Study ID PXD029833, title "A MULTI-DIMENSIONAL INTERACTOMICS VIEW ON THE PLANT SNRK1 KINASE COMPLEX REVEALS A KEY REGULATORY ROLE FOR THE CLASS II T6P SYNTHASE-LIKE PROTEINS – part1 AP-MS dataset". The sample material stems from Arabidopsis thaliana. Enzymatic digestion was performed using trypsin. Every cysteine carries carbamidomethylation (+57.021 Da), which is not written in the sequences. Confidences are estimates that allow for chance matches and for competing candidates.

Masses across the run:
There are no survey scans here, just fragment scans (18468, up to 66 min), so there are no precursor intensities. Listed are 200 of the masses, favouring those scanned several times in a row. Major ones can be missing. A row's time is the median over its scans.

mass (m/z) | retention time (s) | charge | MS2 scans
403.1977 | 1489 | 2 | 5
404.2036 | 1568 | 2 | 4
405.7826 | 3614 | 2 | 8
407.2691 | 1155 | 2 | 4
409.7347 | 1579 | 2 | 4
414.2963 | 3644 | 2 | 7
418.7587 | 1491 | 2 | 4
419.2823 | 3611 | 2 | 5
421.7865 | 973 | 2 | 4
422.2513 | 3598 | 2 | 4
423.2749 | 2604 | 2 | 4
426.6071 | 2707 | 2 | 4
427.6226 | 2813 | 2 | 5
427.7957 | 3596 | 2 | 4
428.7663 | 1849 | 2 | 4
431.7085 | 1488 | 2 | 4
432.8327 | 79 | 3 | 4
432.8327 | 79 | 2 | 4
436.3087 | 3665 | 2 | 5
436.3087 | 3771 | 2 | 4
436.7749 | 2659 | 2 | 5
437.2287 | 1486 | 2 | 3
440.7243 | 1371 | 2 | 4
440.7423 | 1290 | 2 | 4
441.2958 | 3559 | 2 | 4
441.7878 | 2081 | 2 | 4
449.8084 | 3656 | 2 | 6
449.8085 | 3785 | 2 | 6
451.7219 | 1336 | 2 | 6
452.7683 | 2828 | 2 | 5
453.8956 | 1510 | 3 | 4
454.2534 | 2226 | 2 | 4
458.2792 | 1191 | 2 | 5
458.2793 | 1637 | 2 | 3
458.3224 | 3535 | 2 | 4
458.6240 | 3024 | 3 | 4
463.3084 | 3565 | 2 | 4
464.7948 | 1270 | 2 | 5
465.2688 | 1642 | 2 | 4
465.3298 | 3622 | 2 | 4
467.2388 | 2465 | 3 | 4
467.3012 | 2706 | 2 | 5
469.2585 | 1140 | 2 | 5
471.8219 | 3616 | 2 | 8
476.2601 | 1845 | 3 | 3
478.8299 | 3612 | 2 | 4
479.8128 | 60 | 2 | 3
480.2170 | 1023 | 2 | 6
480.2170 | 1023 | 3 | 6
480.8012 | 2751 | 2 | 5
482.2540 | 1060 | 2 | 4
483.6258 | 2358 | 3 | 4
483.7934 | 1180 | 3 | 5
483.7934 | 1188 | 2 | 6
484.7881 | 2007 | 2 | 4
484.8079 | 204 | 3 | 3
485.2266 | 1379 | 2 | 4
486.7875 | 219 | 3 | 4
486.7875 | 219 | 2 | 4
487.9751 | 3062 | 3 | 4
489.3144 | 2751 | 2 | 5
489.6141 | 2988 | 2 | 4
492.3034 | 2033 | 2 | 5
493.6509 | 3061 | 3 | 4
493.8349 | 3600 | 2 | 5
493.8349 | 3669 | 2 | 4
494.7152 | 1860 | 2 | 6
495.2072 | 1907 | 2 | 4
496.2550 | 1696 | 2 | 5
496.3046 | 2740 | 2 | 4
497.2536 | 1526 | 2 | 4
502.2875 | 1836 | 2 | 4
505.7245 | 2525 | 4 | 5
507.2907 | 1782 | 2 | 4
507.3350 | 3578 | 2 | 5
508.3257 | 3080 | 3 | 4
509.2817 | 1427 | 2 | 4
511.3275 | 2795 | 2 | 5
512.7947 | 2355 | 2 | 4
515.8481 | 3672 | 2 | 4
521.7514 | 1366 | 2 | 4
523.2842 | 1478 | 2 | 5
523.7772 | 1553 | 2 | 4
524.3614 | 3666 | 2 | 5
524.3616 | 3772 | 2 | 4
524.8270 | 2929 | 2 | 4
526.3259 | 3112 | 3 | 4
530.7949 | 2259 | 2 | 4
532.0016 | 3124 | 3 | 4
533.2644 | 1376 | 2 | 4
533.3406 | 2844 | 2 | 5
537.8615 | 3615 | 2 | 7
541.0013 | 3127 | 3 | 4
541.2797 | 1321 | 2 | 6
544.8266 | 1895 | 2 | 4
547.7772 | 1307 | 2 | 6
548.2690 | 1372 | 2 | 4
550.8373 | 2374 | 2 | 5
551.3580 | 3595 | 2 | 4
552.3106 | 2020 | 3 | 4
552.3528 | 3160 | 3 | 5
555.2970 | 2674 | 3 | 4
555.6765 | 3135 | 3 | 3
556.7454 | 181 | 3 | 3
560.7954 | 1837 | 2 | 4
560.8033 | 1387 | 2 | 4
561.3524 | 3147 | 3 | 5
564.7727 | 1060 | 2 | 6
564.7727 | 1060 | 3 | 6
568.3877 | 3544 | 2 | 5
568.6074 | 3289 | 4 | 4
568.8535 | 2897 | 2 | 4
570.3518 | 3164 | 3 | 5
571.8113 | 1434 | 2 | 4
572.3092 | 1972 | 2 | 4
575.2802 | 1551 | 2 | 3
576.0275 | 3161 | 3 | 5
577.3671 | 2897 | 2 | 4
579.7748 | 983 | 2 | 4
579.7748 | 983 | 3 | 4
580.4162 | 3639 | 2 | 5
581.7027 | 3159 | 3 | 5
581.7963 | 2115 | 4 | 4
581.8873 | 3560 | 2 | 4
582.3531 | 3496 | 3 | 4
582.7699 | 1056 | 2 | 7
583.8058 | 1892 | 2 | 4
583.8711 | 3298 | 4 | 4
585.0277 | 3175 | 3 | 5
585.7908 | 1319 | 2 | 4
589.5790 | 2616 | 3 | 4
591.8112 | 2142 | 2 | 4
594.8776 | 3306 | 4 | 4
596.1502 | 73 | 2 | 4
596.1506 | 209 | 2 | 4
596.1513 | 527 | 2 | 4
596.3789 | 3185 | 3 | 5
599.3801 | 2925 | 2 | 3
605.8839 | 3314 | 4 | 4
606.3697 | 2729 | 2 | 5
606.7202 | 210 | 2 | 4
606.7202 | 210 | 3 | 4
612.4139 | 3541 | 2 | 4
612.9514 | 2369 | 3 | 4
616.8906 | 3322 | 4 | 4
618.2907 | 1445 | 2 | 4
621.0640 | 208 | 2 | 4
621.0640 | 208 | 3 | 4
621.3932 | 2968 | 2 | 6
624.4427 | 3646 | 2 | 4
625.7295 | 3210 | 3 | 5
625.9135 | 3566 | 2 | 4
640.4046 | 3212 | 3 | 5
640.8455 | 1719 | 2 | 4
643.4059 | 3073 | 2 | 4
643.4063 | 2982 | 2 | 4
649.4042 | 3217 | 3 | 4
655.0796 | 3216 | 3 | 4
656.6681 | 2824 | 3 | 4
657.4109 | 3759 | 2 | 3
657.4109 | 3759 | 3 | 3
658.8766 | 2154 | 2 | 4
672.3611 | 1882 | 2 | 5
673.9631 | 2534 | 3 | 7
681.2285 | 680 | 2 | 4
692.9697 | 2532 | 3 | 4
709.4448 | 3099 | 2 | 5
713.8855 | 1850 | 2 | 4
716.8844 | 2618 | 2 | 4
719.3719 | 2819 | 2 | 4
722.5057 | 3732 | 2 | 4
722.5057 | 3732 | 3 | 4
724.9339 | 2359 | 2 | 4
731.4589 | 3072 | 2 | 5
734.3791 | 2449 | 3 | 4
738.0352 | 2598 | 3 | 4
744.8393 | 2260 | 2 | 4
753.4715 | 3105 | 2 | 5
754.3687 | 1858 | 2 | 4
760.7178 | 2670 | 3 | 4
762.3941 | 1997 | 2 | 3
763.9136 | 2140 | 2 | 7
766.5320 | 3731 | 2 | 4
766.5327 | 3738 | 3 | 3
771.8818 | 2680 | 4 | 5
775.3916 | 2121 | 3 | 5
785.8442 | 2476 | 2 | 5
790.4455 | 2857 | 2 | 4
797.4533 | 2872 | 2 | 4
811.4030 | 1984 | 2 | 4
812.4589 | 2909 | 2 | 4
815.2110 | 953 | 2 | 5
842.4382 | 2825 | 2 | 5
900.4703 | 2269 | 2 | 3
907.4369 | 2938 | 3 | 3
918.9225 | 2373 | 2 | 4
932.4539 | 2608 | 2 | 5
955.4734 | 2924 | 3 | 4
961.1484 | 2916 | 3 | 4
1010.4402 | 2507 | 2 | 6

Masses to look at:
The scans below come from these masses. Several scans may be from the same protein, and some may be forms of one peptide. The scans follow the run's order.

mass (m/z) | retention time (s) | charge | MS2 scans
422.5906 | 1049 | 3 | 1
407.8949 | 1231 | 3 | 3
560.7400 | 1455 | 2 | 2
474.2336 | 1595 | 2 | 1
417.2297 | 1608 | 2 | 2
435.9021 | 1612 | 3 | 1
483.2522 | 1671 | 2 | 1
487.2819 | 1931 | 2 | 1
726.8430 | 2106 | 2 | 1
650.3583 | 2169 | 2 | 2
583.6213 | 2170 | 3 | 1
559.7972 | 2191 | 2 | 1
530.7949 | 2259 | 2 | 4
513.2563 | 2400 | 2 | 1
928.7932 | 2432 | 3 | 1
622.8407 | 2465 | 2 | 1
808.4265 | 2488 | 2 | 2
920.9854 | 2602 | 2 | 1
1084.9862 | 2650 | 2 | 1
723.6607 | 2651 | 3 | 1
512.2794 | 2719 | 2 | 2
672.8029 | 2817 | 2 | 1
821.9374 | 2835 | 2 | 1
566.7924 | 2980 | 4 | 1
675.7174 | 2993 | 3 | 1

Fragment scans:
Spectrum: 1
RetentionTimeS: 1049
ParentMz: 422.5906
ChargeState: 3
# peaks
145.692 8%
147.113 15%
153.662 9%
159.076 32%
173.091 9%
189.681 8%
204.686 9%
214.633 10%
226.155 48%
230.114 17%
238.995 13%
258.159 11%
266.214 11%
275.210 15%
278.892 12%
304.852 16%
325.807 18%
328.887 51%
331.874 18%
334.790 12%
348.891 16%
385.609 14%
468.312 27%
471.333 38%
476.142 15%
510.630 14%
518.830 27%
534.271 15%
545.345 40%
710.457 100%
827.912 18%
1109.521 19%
Putative peptide: SAATPKPAAPVKK
ID confidence: 99%
Matched peaks:
* 147.113 = y1
* 159.076 = b2
* 173.091 = internal-AT
* 226.155 = internal-PK
* 230.114 = b3
* 275.210 = y2
* 468.312 = y9(2+)
* 471.333 = y4
* 518.830 = y10(2+)
* 545.345 = y11-H2O(2+)
* 710.457 = y7

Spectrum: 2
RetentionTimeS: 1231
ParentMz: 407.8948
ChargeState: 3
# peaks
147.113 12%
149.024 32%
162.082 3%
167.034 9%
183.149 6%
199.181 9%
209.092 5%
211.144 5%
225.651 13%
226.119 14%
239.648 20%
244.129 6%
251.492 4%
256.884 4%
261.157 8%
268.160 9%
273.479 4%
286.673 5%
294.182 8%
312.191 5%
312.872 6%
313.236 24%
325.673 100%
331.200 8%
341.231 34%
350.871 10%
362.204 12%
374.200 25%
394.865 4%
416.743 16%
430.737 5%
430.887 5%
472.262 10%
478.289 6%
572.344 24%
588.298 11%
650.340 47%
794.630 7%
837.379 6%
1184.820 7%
Putative peptide: RAIHGDPLTNK
ID confidence: 99%
Matched peaks:
* 147.113 = y1
* 183.149 = internal-PL-CO
* 211.144 = internal-PL
* 239.648 = b4(2+)
* 244.129 = y2-NH3
* 261.157 = y2
* 268.160 = b5(2+)
* 286.673 = y5(2+)
* 294.182 = internal-PLT-H2O
* 312.191 = internal-PLT
* 313.236 = a3
* 325.673 = b6(2+)
* 341.231 = b3
* 362.204 = y3
* 374.200 = b7(2+)
* 430.737 = b8(2+)
* 472.262 = b9-H2O(2+)
* 478.289 = b4
* 572.344 = y5
* 650.340 = b6

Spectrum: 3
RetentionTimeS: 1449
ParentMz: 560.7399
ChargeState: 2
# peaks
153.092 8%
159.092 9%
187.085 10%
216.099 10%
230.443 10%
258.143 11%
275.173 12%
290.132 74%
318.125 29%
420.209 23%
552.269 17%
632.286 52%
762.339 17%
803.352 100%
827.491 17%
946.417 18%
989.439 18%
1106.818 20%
Putative peptide: MWGNPDSGEK
ID confidence: 90%
Matched peaks:
* 159.092 = W immonium
* 258.143 = y2-H2O
* 290.132 = a2
* 318.125 = b2
* 420.209 = y4
* 632.286 = y6
* 803.352 = y8
* 989.439 = y9

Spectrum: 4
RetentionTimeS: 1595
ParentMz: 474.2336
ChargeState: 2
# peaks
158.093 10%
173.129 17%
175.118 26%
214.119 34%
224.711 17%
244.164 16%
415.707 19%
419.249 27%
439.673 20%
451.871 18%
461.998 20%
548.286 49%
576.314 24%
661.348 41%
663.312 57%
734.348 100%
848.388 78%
Putative peptide: VNADEMIR
ID confidence: 99%
Matched peaks:
* 158.093 = y1-NH3
* 175.118 = y1
* 214.119 = b2
* 419.249 = y3
* 548.286 = y4
* 663.312 = y5
* 734.348 = y6
* 848.388 = y7

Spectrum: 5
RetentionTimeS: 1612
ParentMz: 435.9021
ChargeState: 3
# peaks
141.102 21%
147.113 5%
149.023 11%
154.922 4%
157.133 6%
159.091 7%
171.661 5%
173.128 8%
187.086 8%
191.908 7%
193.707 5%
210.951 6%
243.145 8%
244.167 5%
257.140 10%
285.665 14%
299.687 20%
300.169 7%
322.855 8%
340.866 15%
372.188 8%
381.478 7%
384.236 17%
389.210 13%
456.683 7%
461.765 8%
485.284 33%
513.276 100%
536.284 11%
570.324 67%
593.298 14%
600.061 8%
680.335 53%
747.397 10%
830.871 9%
Putative peptide: LRNEISGFNQK
ID confidence: 99%
Matched peaks:
* 147.113 = y1
* 257.140 = b4(2+)
* 372.188 = y3-NH3
* 384.236 = b3
* 389.210 = y3
* 485.284 = a4
* 513.276 = b4
* 536.284 = y4
* 593.298 = y5
* 680.335 = y6

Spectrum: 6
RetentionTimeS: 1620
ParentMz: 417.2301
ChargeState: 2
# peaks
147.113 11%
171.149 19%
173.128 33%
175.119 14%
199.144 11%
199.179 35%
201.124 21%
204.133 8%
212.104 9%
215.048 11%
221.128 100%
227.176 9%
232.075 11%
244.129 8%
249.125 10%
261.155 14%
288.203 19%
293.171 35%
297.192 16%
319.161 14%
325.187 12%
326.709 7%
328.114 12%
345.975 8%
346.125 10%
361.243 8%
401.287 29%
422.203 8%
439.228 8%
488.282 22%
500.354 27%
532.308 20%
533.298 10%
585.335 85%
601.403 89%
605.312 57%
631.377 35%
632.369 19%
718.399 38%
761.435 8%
Putative peptide: TFPGGLNK
ID confidence: 95%
Matched peaks:
* 147.113 = y1
* 212.104 = internal-PGG
* 221.128 = a2
* 244.129 = y2-NH3
* 249.125 = b2
* 261.155 = y2
* 293.171 = y6(2+)
* 325.187 = internal-PGGL
* 439.228 = internal-PGGLN
* 488.282 = y5
* 585.335 = y6

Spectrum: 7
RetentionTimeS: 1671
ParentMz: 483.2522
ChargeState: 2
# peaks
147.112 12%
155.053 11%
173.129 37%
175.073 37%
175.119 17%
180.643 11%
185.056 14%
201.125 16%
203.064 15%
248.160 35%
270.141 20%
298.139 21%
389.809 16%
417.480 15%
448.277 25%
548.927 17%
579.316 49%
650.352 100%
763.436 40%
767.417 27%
Putative peptide: DSLAMTVTK
ID confidence: 99%
Matched peaks:
* 147.112 = y1
* 173.129 = internal-SL-CO
* 175.073 = a2
* 185.056 = b2-H2O
* 201.125 = internal-SL
* 203.064 = b2
* 248.160 = y2
* 298.139 = b3-H2O
* 448.277 = y4
* 579.316 = y5
* 650.352 = y6
* 763.436 = y7

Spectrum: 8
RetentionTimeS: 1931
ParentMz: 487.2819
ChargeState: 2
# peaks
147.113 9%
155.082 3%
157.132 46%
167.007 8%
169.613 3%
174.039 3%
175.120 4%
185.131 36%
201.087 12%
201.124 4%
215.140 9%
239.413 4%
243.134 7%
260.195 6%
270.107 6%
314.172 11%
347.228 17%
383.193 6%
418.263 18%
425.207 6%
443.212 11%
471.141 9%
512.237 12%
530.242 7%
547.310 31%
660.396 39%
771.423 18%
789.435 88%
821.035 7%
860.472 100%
Putative peptide: IAEIEASLK
ID confidence: 99%
Matched peaks:
* 147.113 = y1
* 157.132 = a2
* 185.131 = b2
* 201.087 = internal-AE
* 201.124 = y4-NH3(2+)
* 215.140 = internal-EI-CO
* 243.134 = internal-EI
* 260.195 = y2
* 314.172 = b3
* 347.228 = y3
* 418.263 = y4
* 443.212 = internal-AEIE
* 547.310 = y5
* 660.396 = y6
* 771.423 = y7-H2O
* 789.435 = y7
* 860.472 = y8

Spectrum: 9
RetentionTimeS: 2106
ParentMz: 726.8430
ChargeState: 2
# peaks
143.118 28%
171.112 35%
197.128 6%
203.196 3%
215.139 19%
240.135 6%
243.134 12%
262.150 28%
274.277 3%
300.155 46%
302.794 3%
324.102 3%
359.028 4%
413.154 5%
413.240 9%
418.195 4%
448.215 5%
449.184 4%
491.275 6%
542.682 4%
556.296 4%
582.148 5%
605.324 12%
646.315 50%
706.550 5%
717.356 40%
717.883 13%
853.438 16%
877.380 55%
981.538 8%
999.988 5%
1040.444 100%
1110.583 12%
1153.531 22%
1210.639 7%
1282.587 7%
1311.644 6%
Putative peptide: GIEIYCAPTADSR
ID confidence: 99%
Matched peaks:
* 143.118 = a2
* 171.112 = b2
* 215.139 = internal-IE-CO
* 243.134 = internal-IE
* 262.150 = y2
* 300.155 = b3
* 324.102 = internal-YC
* 413.240 = b4
* 448.215 = y4
* 646.315 = y6
* 717.356 = y7
* 877.380 = y8
* 1040.444 = y9
* 1153.531 = y10

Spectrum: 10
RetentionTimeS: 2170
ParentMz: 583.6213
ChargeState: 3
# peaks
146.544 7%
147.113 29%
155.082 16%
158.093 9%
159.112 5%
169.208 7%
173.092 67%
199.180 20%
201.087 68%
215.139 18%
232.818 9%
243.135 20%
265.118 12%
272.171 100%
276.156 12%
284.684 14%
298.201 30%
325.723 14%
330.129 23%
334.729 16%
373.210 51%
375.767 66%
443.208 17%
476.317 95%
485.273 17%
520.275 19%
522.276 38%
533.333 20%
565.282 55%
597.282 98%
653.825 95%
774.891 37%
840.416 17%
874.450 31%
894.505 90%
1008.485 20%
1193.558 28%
Putative peptide: AEELLGQCAEKFPEK
ID confidence: 99%
Matched peaks:
* 147.113 = y1
* 173.092 = a2
* 201.087 = b2
* 215.139 = internal-EL-CO
* 243.135 = internal-EL
* 276.156 = y2
* 330.129 = b3
* 373.210 = y3
* 443.208 = b4
* 520.275 = y4
* 597.282 = y10(2+)
* 653.825 = y11(2+)
* 774.891 = y13(2+)
* 1008.485 = y8
* 1193.558 = y10

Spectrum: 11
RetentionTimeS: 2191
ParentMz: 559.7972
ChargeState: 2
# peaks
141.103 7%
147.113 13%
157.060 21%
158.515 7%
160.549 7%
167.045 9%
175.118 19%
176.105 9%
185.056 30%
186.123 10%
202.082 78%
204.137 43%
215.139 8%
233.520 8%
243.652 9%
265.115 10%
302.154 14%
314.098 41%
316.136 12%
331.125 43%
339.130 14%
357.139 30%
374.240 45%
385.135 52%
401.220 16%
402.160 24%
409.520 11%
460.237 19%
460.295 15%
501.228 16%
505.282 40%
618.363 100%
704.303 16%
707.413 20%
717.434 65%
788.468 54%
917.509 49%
Putative peptide: SNEAVLMGIGK
ID confidence: 99%
Matched peaks:
* 147.113 = y1
* 185.056 = b2-NH3
* 186.123 = y2-H2O
* 202.082 = b2
* 204.137 = y2
* 302.154 = internal-LMG
* 314.098 = b3-NH3
* 331.125 = b3
* 374.240 = y4
* 385.135 = b4-NH3
* 401.220 = internal-VLMG
* 402.160 = b4
* 501.228 = b5
* 505.282 = y5
* 618.363 = y6
* 717.434 = y7
* 788.468 = y8
* 917.509 = y9

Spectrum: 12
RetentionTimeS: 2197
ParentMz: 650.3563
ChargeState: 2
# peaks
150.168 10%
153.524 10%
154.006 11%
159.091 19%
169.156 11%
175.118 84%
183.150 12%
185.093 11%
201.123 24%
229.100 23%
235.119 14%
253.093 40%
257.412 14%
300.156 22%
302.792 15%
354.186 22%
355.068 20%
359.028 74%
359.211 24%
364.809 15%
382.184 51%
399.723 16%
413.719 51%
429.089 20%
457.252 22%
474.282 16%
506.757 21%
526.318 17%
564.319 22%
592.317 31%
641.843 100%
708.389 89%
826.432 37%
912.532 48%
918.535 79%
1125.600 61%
Putative peptide: [Gln->pyro-Glu]-QNRPIPHWIR
ID confidence: 98%
Matched peaks:
* 159.091 = W immonium
* 175.118 = y1
* 235.119 = internal-PH
* 354.186 = a3
* 382.184 = b3
* 413.719 = b7(2+)
* 457.252 = y3-NH3
* 474.282 = y3
* 506.757 = b8(2+)
* 592.317 = b5
* 641.843 = precursor-NH3(2+)
* 708.389 = y5
* 826.432 = b7
* 918.535 = y7
* 1125.600 = b9

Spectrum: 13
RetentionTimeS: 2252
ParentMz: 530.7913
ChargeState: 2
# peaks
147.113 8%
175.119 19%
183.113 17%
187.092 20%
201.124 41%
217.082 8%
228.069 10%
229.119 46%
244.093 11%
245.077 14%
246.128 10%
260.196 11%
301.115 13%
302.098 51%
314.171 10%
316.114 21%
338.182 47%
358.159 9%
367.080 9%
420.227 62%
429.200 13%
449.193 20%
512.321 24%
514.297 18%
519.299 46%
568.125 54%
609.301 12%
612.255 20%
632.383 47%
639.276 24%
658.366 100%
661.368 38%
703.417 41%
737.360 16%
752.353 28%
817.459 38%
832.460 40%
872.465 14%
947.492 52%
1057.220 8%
Putative peptide: LDEALVCLK
ID confidence: 99%
Matched peaks:
* 147.113 = y1
* 201.124 = a2
* 229.119 = b2
* 260.196 = y2
* 314.171 = internal-EAL
* 316.114 = internal-DEA
* 358.159 = b3
* 420.227 = y3
* 429.200 = b4
* 519.299 = y4
* 632.383 = y5
* 703.417 = y6
* 832.460 = y7
* 947.492 = y8

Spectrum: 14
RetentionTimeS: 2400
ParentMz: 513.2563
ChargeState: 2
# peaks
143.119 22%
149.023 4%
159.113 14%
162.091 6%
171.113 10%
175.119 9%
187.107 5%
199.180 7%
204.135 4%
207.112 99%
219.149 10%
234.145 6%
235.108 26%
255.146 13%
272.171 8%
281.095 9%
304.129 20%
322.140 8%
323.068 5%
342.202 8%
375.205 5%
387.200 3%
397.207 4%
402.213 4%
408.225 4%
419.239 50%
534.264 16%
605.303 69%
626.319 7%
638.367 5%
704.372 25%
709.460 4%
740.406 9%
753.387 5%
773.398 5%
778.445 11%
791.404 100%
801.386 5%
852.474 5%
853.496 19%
Putative peptide: SFSVADFPR
ID confidence: 99%
Matched peaks:
* 143.119 = internal-VA-CO
* 159.113 = internal-SV-CO
* 171.113 = internal-VA
* 175.119 = y1
* 187.107 = internal-SV
* 207.112 = a2
* 235.108 = b2
* 255.146 = y2-NH3
* 272.171 = y2
* 304.129 = b3-H2O
* 322.140 = b3
* 387.200 = y7-H2O(2+)
* 402.213 = y3-NH3
* 419.239 = y3
* 534.264 = y4
* 605.303 = y5
* 704.372 = y6
* 773.398 = y7-H2O
* 791.404 = y7

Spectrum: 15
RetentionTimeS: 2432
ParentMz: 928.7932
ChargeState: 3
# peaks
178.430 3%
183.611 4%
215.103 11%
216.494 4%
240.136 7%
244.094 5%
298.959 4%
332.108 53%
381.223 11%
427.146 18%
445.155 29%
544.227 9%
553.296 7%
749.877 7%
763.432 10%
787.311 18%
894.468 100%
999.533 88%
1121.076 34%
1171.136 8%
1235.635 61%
Putative peptide: [Acetyl]-ATDDVNEPLPAAAELPATEAEKQPHK
ID confidence: 90%
Matched peaks:
* 215.103 = b2
* 240.136 = internal-PAA
* 244.094 = internal-NE
* 332.108 = internal-TDD
* 381.223 = y3
* 427.146 = b4-H2O
* 445.155 = b4
* 544.227 = b5
* 553.296 = internal-PAAAEL
* 787.311 = b7
* 894.468 = y17(2+)
* 999.533 = y19(2+)
* 1121.076 = y21(2+)
* 1235.635 = y11

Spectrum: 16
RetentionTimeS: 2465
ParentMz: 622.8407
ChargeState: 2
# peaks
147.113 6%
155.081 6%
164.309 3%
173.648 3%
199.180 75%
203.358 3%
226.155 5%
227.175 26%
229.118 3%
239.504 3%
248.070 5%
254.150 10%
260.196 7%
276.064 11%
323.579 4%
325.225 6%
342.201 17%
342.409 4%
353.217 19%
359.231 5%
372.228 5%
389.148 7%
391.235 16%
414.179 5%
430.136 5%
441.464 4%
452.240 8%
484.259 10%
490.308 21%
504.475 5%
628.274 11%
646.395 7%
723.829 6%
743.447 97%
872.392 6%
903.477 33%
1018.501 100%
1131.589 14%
Putative peptide: LLDCPGVVMLK
ID confidence: 99%
Matched peaks:
* 147.113 = y1
* 155.081 = internal-PG
* 199.180 = a2
* 227.175 = b2
* 229.118 = internal-LD
* 248.070 = internal-DC-CO
* 254.150 = internal-PGV
* 260.196 = y2
* 276.064 = internal-DC
* 342.201 = b3
* 353.217 = internal-PGVV
* 372.228 = y7(2+)
* 389.148 = internal-LDC
* 391.235 = y3
* 414.179 = internal-CPGV
* 430.136 = internal-DCPG
* 452.240 = y8(2+)
* 484.259 = internal-PGVVM
* 490.308 = y4
* 646.395 = y6
* 743.447 = y7
* 903.477 = y8
* 1018.501 = y9
* 1131.589 = y10

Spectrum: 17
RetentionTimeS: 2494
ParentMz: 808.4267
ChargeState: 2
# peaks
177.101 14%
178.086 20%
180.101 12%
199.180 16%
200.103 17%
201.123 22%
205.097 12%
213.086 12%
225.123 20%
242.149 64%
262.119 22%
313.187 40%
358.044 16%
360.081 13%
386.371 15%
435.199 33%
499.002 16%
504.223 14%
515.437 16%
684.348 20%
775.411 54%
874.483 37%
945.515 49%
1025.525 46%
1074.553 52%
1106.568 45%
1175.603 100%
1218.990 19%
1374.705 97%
Putative peptide: LQAQTEAVNLLCGAK
ID confidence: 99%
Matched peaks:
* 200.103 = internal-QA
* 201.123 = y2-NH3
* 225.123 = b2-NH3
* 242.149 = b2
* 313.187 = b3
* 435.199 = y4
* 775.411 = y7
* 874.483 = y8
* 945.515 = y9
* 1074.553 = y10
* 1175.603 = y11
* 1374.705 = y13

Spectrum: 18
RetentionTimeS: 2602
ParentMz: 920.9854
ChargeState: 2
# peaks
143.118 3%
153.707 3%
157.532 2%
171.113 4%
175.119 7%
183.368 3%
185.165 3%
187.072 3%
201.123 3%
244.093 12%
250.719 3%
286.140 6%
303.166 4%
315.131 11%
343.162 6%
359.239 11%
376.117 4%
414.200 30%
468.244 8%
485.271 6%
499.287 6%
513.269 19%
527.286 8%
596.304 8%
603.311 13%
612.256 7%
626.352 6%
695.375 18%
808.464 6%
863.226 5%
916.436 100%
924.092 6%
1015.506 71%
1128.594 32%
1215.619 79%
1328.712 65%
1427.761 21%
Putative peptide: VADQVLSIVPTDEDAIR
ID confidence: 99%
Matched peaks:
* 143.118 = a2
* 171.113 = b2
* 175.119 = y1
* 187.072 = internal-AD
* 201.123 = internal-LS
* 244.093 = internal-DQ
* 286.140 = b3
* 315.131 = internal-ADQ
* 343.162 = internal-DQV
* 359.239 = y3
* 414.200 = b4
* 485.271 = a5
* 513.269 = b5
* 603.311 = y5
* 626.352 = b6
* 695.375 = b7-H2O
* 808.464 = b8-H2O
* 916.436 = y8
* 1015.506 = y9
* 1128.594 = y10
* 1215.619 = y11
* 1328.712 = y12
* 1427.761 = y13

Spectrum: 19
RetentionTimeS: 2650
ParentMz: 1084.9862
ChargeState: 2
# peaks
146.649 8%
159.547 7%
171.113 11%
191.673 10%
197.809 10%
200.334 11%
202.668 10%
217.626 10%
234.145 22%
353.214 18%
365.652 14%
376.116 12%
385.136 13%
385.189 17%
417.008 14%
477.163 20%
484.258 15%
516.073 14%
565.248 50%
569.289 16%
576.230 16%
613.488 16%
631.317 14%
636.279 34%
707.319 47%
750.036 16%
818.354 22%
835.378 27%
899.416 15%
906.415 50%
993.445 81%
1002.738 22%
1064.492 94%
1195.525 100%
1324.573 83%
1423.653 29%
Putative peptide: GLVTMEDVEMASAQAASEDSK
ID confidence: 99%
Matched peaks:
* 171.113 = b2
* 234.145 = y2
* 353.214 = b4-H2O
* 376.116 = internal-MED
* 477.163 = internal-TMED
* 484.258 = b5-H2O
* 565.248 = y5
* 631.317 = b6
* 636.279 = y6
* 707.319 = y7
* 818.354 = y8-NH3
* 835.378 = y8
* 906.415 = y9
* 993.445 = y10
* 1064.492 = y11
* 1195.525 = y12
* 1324.573 = y13
* 1423.653 = y14

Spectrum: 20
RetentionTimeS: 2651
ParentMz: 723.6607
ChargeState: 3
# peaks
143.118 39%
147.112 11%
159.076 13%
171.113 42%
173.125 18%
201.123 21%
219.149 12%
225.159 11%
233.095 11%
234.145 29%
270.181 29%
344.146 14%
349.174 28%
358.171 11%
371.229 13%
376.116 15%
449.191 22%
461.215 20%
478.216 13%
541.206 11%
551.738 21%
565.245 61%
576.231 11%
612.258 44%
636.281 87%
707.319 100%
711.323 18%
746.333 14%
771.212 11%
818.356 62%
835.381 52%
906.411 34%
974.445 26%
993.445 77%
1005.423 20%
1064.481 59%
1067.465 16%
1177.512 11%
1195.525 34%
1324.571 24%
The same neutral mass as scan 19, in a different charge state and at about the same time. Shared peaks include that scan's y6, y7, y8, y9, y10, y11, y12 and y13.
Putative peptide: GLVTMEDVEMASAQAASEDSK
ID confidence: 99%
Matched peaks:
* 143.118 = a2
* 147.112 = y1
* 159.076 = internal-AS
* 171.113 = b2
* 201.123 = internal-VT
* 233.095 = internal-TM
* 234.145 = y2
* 270.181 = b3
* 344.146 = internal-EDV
* 349.174 = y3
* 358.171 = internal-ASAQ
* 371.229 = b4
* 376.116 = internal-MED
* 478.216 = y4
* 565.245 = y5
* 636.281 = y6
* 707.319 = y7
* 746.333 = b7
* 818.356 = y8-NH3
* 835.381 = y8
* 906.411 = y9
* 974.445 = b9
* 993.445 = y10
* 1064.481 = y11
* 1177.512 = y12-H2O
* 1195.525 = y12
* 1324.571 = y13

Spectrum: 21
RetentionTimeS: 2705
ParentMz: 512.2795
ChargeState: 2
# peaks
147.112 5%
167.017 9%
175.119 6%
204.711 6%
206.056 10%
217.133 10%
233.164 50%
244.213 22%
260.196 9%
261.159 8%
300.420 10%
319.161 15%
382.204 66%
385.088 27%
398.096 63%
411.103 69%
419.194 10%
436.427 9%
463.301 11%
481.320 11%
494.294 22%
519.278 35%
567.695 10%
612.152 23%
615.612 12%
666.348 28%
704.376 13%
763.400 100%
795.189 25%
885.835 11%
Putative peptide: LFPFSLGDK
ID confidence: 99%
Matched peaks:
* 147.112 = y1
* 233.164 = a2
* 261.159 = b2
* 319.161 = y3
* 382.204 = y7(2+)
* 519.278 = y5
* 666.348 = y6
* 763.400 = y7

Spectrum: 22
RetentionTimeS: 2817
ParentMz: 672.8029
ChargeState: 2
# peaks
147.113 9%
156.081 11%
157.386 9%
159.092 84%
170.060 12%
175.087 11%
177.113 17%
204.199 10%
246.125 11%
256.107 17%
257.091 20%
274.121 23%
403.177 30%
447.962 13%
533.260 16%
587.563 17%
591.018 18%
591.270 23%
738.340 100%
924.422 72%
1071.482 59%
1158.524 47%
Putative peptide: WSFWFDNQSK
ID confidence: 99%
Matched peaks:
* 147.113 = y1
* 159.092 = W immonium
* 246.125 = a2
* 256.107 = b2-H2O
* 274.121 = b2
* 403.177 = b3-H2O
* 591.270 = y5
* 738.340 = y6
* 924.422 = y7
* 1071.482 = y8
* 1158.524 = y9

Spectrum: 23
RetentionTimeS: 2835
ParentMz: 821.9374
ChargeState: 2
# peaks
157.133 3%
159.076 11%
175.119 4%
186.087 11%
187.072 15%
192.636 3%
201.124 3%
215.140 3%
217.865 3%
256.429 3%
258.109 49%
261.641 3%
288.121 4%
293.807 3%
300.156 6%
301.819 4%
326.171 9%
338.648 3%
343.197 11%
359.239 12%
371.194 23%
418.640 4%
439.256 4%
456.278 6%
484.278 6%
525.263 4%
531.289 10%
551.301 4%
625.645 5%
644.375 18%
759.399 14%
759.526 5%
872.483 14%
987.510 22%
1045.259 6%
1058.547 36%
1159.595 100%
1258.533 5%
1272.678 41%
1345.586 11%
Putative peptide: GEALITADLDLGDIAR
ID confidence: 99%
Matched peaks:
* 159.076 = a2
* 175.119 = y1
* 187.072 = b2
* 215.140 = internal-IT
* 258.109 = b3
* 288.121 = internal-TAD
* 300.156 = internal-ADL
* 343.197 = a4
* 359.239 = y3
* 371.194 = b4
* 456.278 = a5
* 484.278 = b5
* 531.289 = y5
* 644.375 = y6
* 759.399 = y7
* 872.483 = y8
* 987.510 = y9
* 1058.547 = y10
* 1159.595 = y11
* 1272.678 = y12

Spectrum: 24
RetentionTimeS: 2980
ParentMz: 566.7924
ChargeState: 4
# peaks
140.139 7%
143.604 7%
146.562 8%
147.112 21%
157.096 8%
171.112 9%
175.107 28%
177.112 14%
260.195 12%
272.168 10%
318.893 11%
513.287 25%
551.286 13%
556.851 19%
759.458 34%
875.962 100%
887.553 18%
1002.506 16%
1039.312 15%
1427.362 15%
Putative peptide: TTSSHPTYEEMIKDAIVTLK
ID confidence: 90%
Matched peaks:
* 147.112 = y1
* 175.107 = a2
* 260.195 = y2
* 759.458 = y7
* 875.962 = y15(2+)
* 887.553 = y8

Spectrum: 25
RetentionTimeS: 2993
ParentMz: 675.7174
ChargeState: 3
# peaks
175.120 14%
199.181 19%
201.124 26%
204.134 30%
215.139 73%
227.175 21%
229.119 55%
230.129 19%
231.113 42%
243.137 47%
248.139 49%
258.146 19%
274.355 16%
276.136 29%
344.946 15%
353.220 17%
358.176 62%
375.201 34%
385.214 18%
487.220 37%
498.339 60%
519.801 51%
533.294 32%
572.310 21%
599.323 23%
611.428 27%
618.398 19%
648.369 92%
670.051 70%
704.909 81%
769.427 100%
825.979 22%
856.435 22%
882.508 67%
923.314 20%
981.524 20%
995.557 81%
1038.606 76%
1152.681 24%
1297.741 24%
Putative peptide: QFVEILGSLGVIHVETVGK
ID confidence: 99%
Matched peaks:
* 199.181 = internal-IL-CO
* 201.124 = internal-SL
* 204.134 = y2
* 215.139 = internal-EI-CO
* 227.175 = internal-IL
* 229.119 = internal-VE
* 243.137 = internal-EI
* 248.139 = a2
* 258.146 = y5-H2O(2+)
* 276.136 = b2
* 358.176 = b3-NH3
* 375.201 = b3
* 385.214 = y7(2+)
* 487.220 = b4-NH3
* 519.801 = y10(2+)
* 533.294 = y5
* 599.323 = b5-H2O
* 648.369 = y13(2+)
* 670.051 = precursor-NH3(3+)
* 704.909 = y14(2+)
* 769.427 = y7
* 825.979 = y16(2+)
* 882.508 = y8
* 1038.606 = y10

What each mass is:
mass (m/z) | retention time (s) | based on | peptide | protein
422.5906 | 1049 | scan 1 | SAATPKPAAPVKK | At2g30620
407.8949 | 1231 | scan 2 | RAIHGDPLTNK | At1g08580 (Q9FRS7)
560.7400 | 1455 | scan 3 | MWGNPDSGEK | ATP-dependent RNA helicase (A0A5S9WRL9)
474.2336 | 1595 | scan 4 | VNADEMIR | EML3
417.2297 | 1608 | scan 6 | TFPGGLNK | ATP-dependent RNA helicase (A0A5S9WRL9) (or a close relative)
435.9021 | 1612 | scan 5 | LRNEISGFNQK | F2J6.11
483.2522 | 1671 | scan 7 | DSLAMTVTK | hypothetical protein (A0A178W1A5)
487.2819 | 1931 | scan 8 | IAEIEASLK | GrpE protein homolog (Q9XQC7)
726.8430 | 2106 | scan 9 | GIEIYCAPTADSR | NIT4
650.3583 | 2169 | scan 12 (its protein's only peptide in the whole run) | [Gln->pyro-Glu]-QNRPIPHWIR | RPL39A (rests on one peptide)
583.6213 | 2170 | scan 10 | AEELLGQCAEKFPEK | Signal recognition particle subunit SRP72 (Q9FXD4)
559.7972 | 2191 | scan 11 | SNEAVLMGIGK | EIF(ISO)4E
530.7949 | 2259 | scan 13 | LDEALVCLK | Signal recognition particle subunit SRP72 (Q9FXD4)
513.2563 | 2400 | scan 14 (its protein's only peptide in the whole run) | SFSVADFPR | O3L1 (rests on one peptide)
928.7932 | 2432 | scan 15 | [Acetyl]-ATDDVNEPLPAAAELPATEAEKQPHK | EIF(ISO)4E
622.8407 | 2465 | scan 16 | LLDCPGVVMLK | NSN1
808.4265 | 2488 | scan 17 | LQAQTEAVNLLCGAK | RPN10
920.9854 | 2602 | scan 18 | VADQVLSIVPTDEDAIR | Signal recognition particle subunit SRP72 (Q9FXD4)
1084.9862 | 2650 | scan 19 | GLVTMEDVEMASAQAASEDSK | At1g08580 (Q9FRS7)
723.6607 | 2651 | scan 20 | GLVTMEDVEMASAQAASEDSK | At1g08580 (Q9FRS7)
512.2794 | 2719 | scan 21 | LFPFSLGDK | F2J6.11
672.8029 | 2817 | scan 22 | WSFWFDNQSK | EIF(ISO)4E
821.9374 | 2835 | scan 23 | GEALITADLDLGDIAR | NIT4
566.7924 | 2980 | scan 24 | TTSSHPTYEEMIKDAIVTLK | At2g30620
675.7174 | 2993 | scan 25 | QFVEILGSLGVIHVETVGK | GrpE protein homolog (Q9XQC7)

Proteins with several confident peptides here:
- Scans 1 and 24: 2 peptides of Histone H1.2 (At2g30620, P26569). These scans cover residues 58-77 and 133-145 of its 273 residues.
- Scans 2, 19 and 20: 2 peptides of At1g08580 (At1g08580, Q9FRS7). These scans cover residues 20-30 and 63-83 of its 123 residues.
- Scans 3 and 6: 2 peptides of ATP-dependent RNA helicase (C24_LOCUS5143, A0A5S9WRL9). These scans cover residues 32-39 and 77-86 of its 798 residues. 1 of the peptides could also come from a close relative.
- Scans 5 and 21: 2 peptides of F2J6.11 protein (F2J6.11, Q9MA70). These scans cover residues 126-134 and 170-180 of its 823 residues.
- Scans 8 and 25: 2 peptides of GrpE protein homolog (EMB1241, Q9XQC7). These scans cover residues 131-139 and 233-251 of its 326 residues.
- Scans 9 and 23: 2 peptides of Bifunctional nitrilase/nitrile hydratase NIT4 (NIT4, P46011). These scans cover residues 213-225 and 298-313 of its 355 residues.
- Scans 10, 13 and 18: 3 peptides of Signal recognition particle subunit SRP72 (At1g67680, Q9FXD4). These scans cover residues 42-58, 111-119 and 382-396 of its 664 residues.
- Scans 11, 15 and 22: 3 peptides of Eukaryotic translation initiation factor isoform 4E (EIF(ISO)4E, O04663). These scans cover residues 2-27, 32-41 and 161-171 of its 198 residues.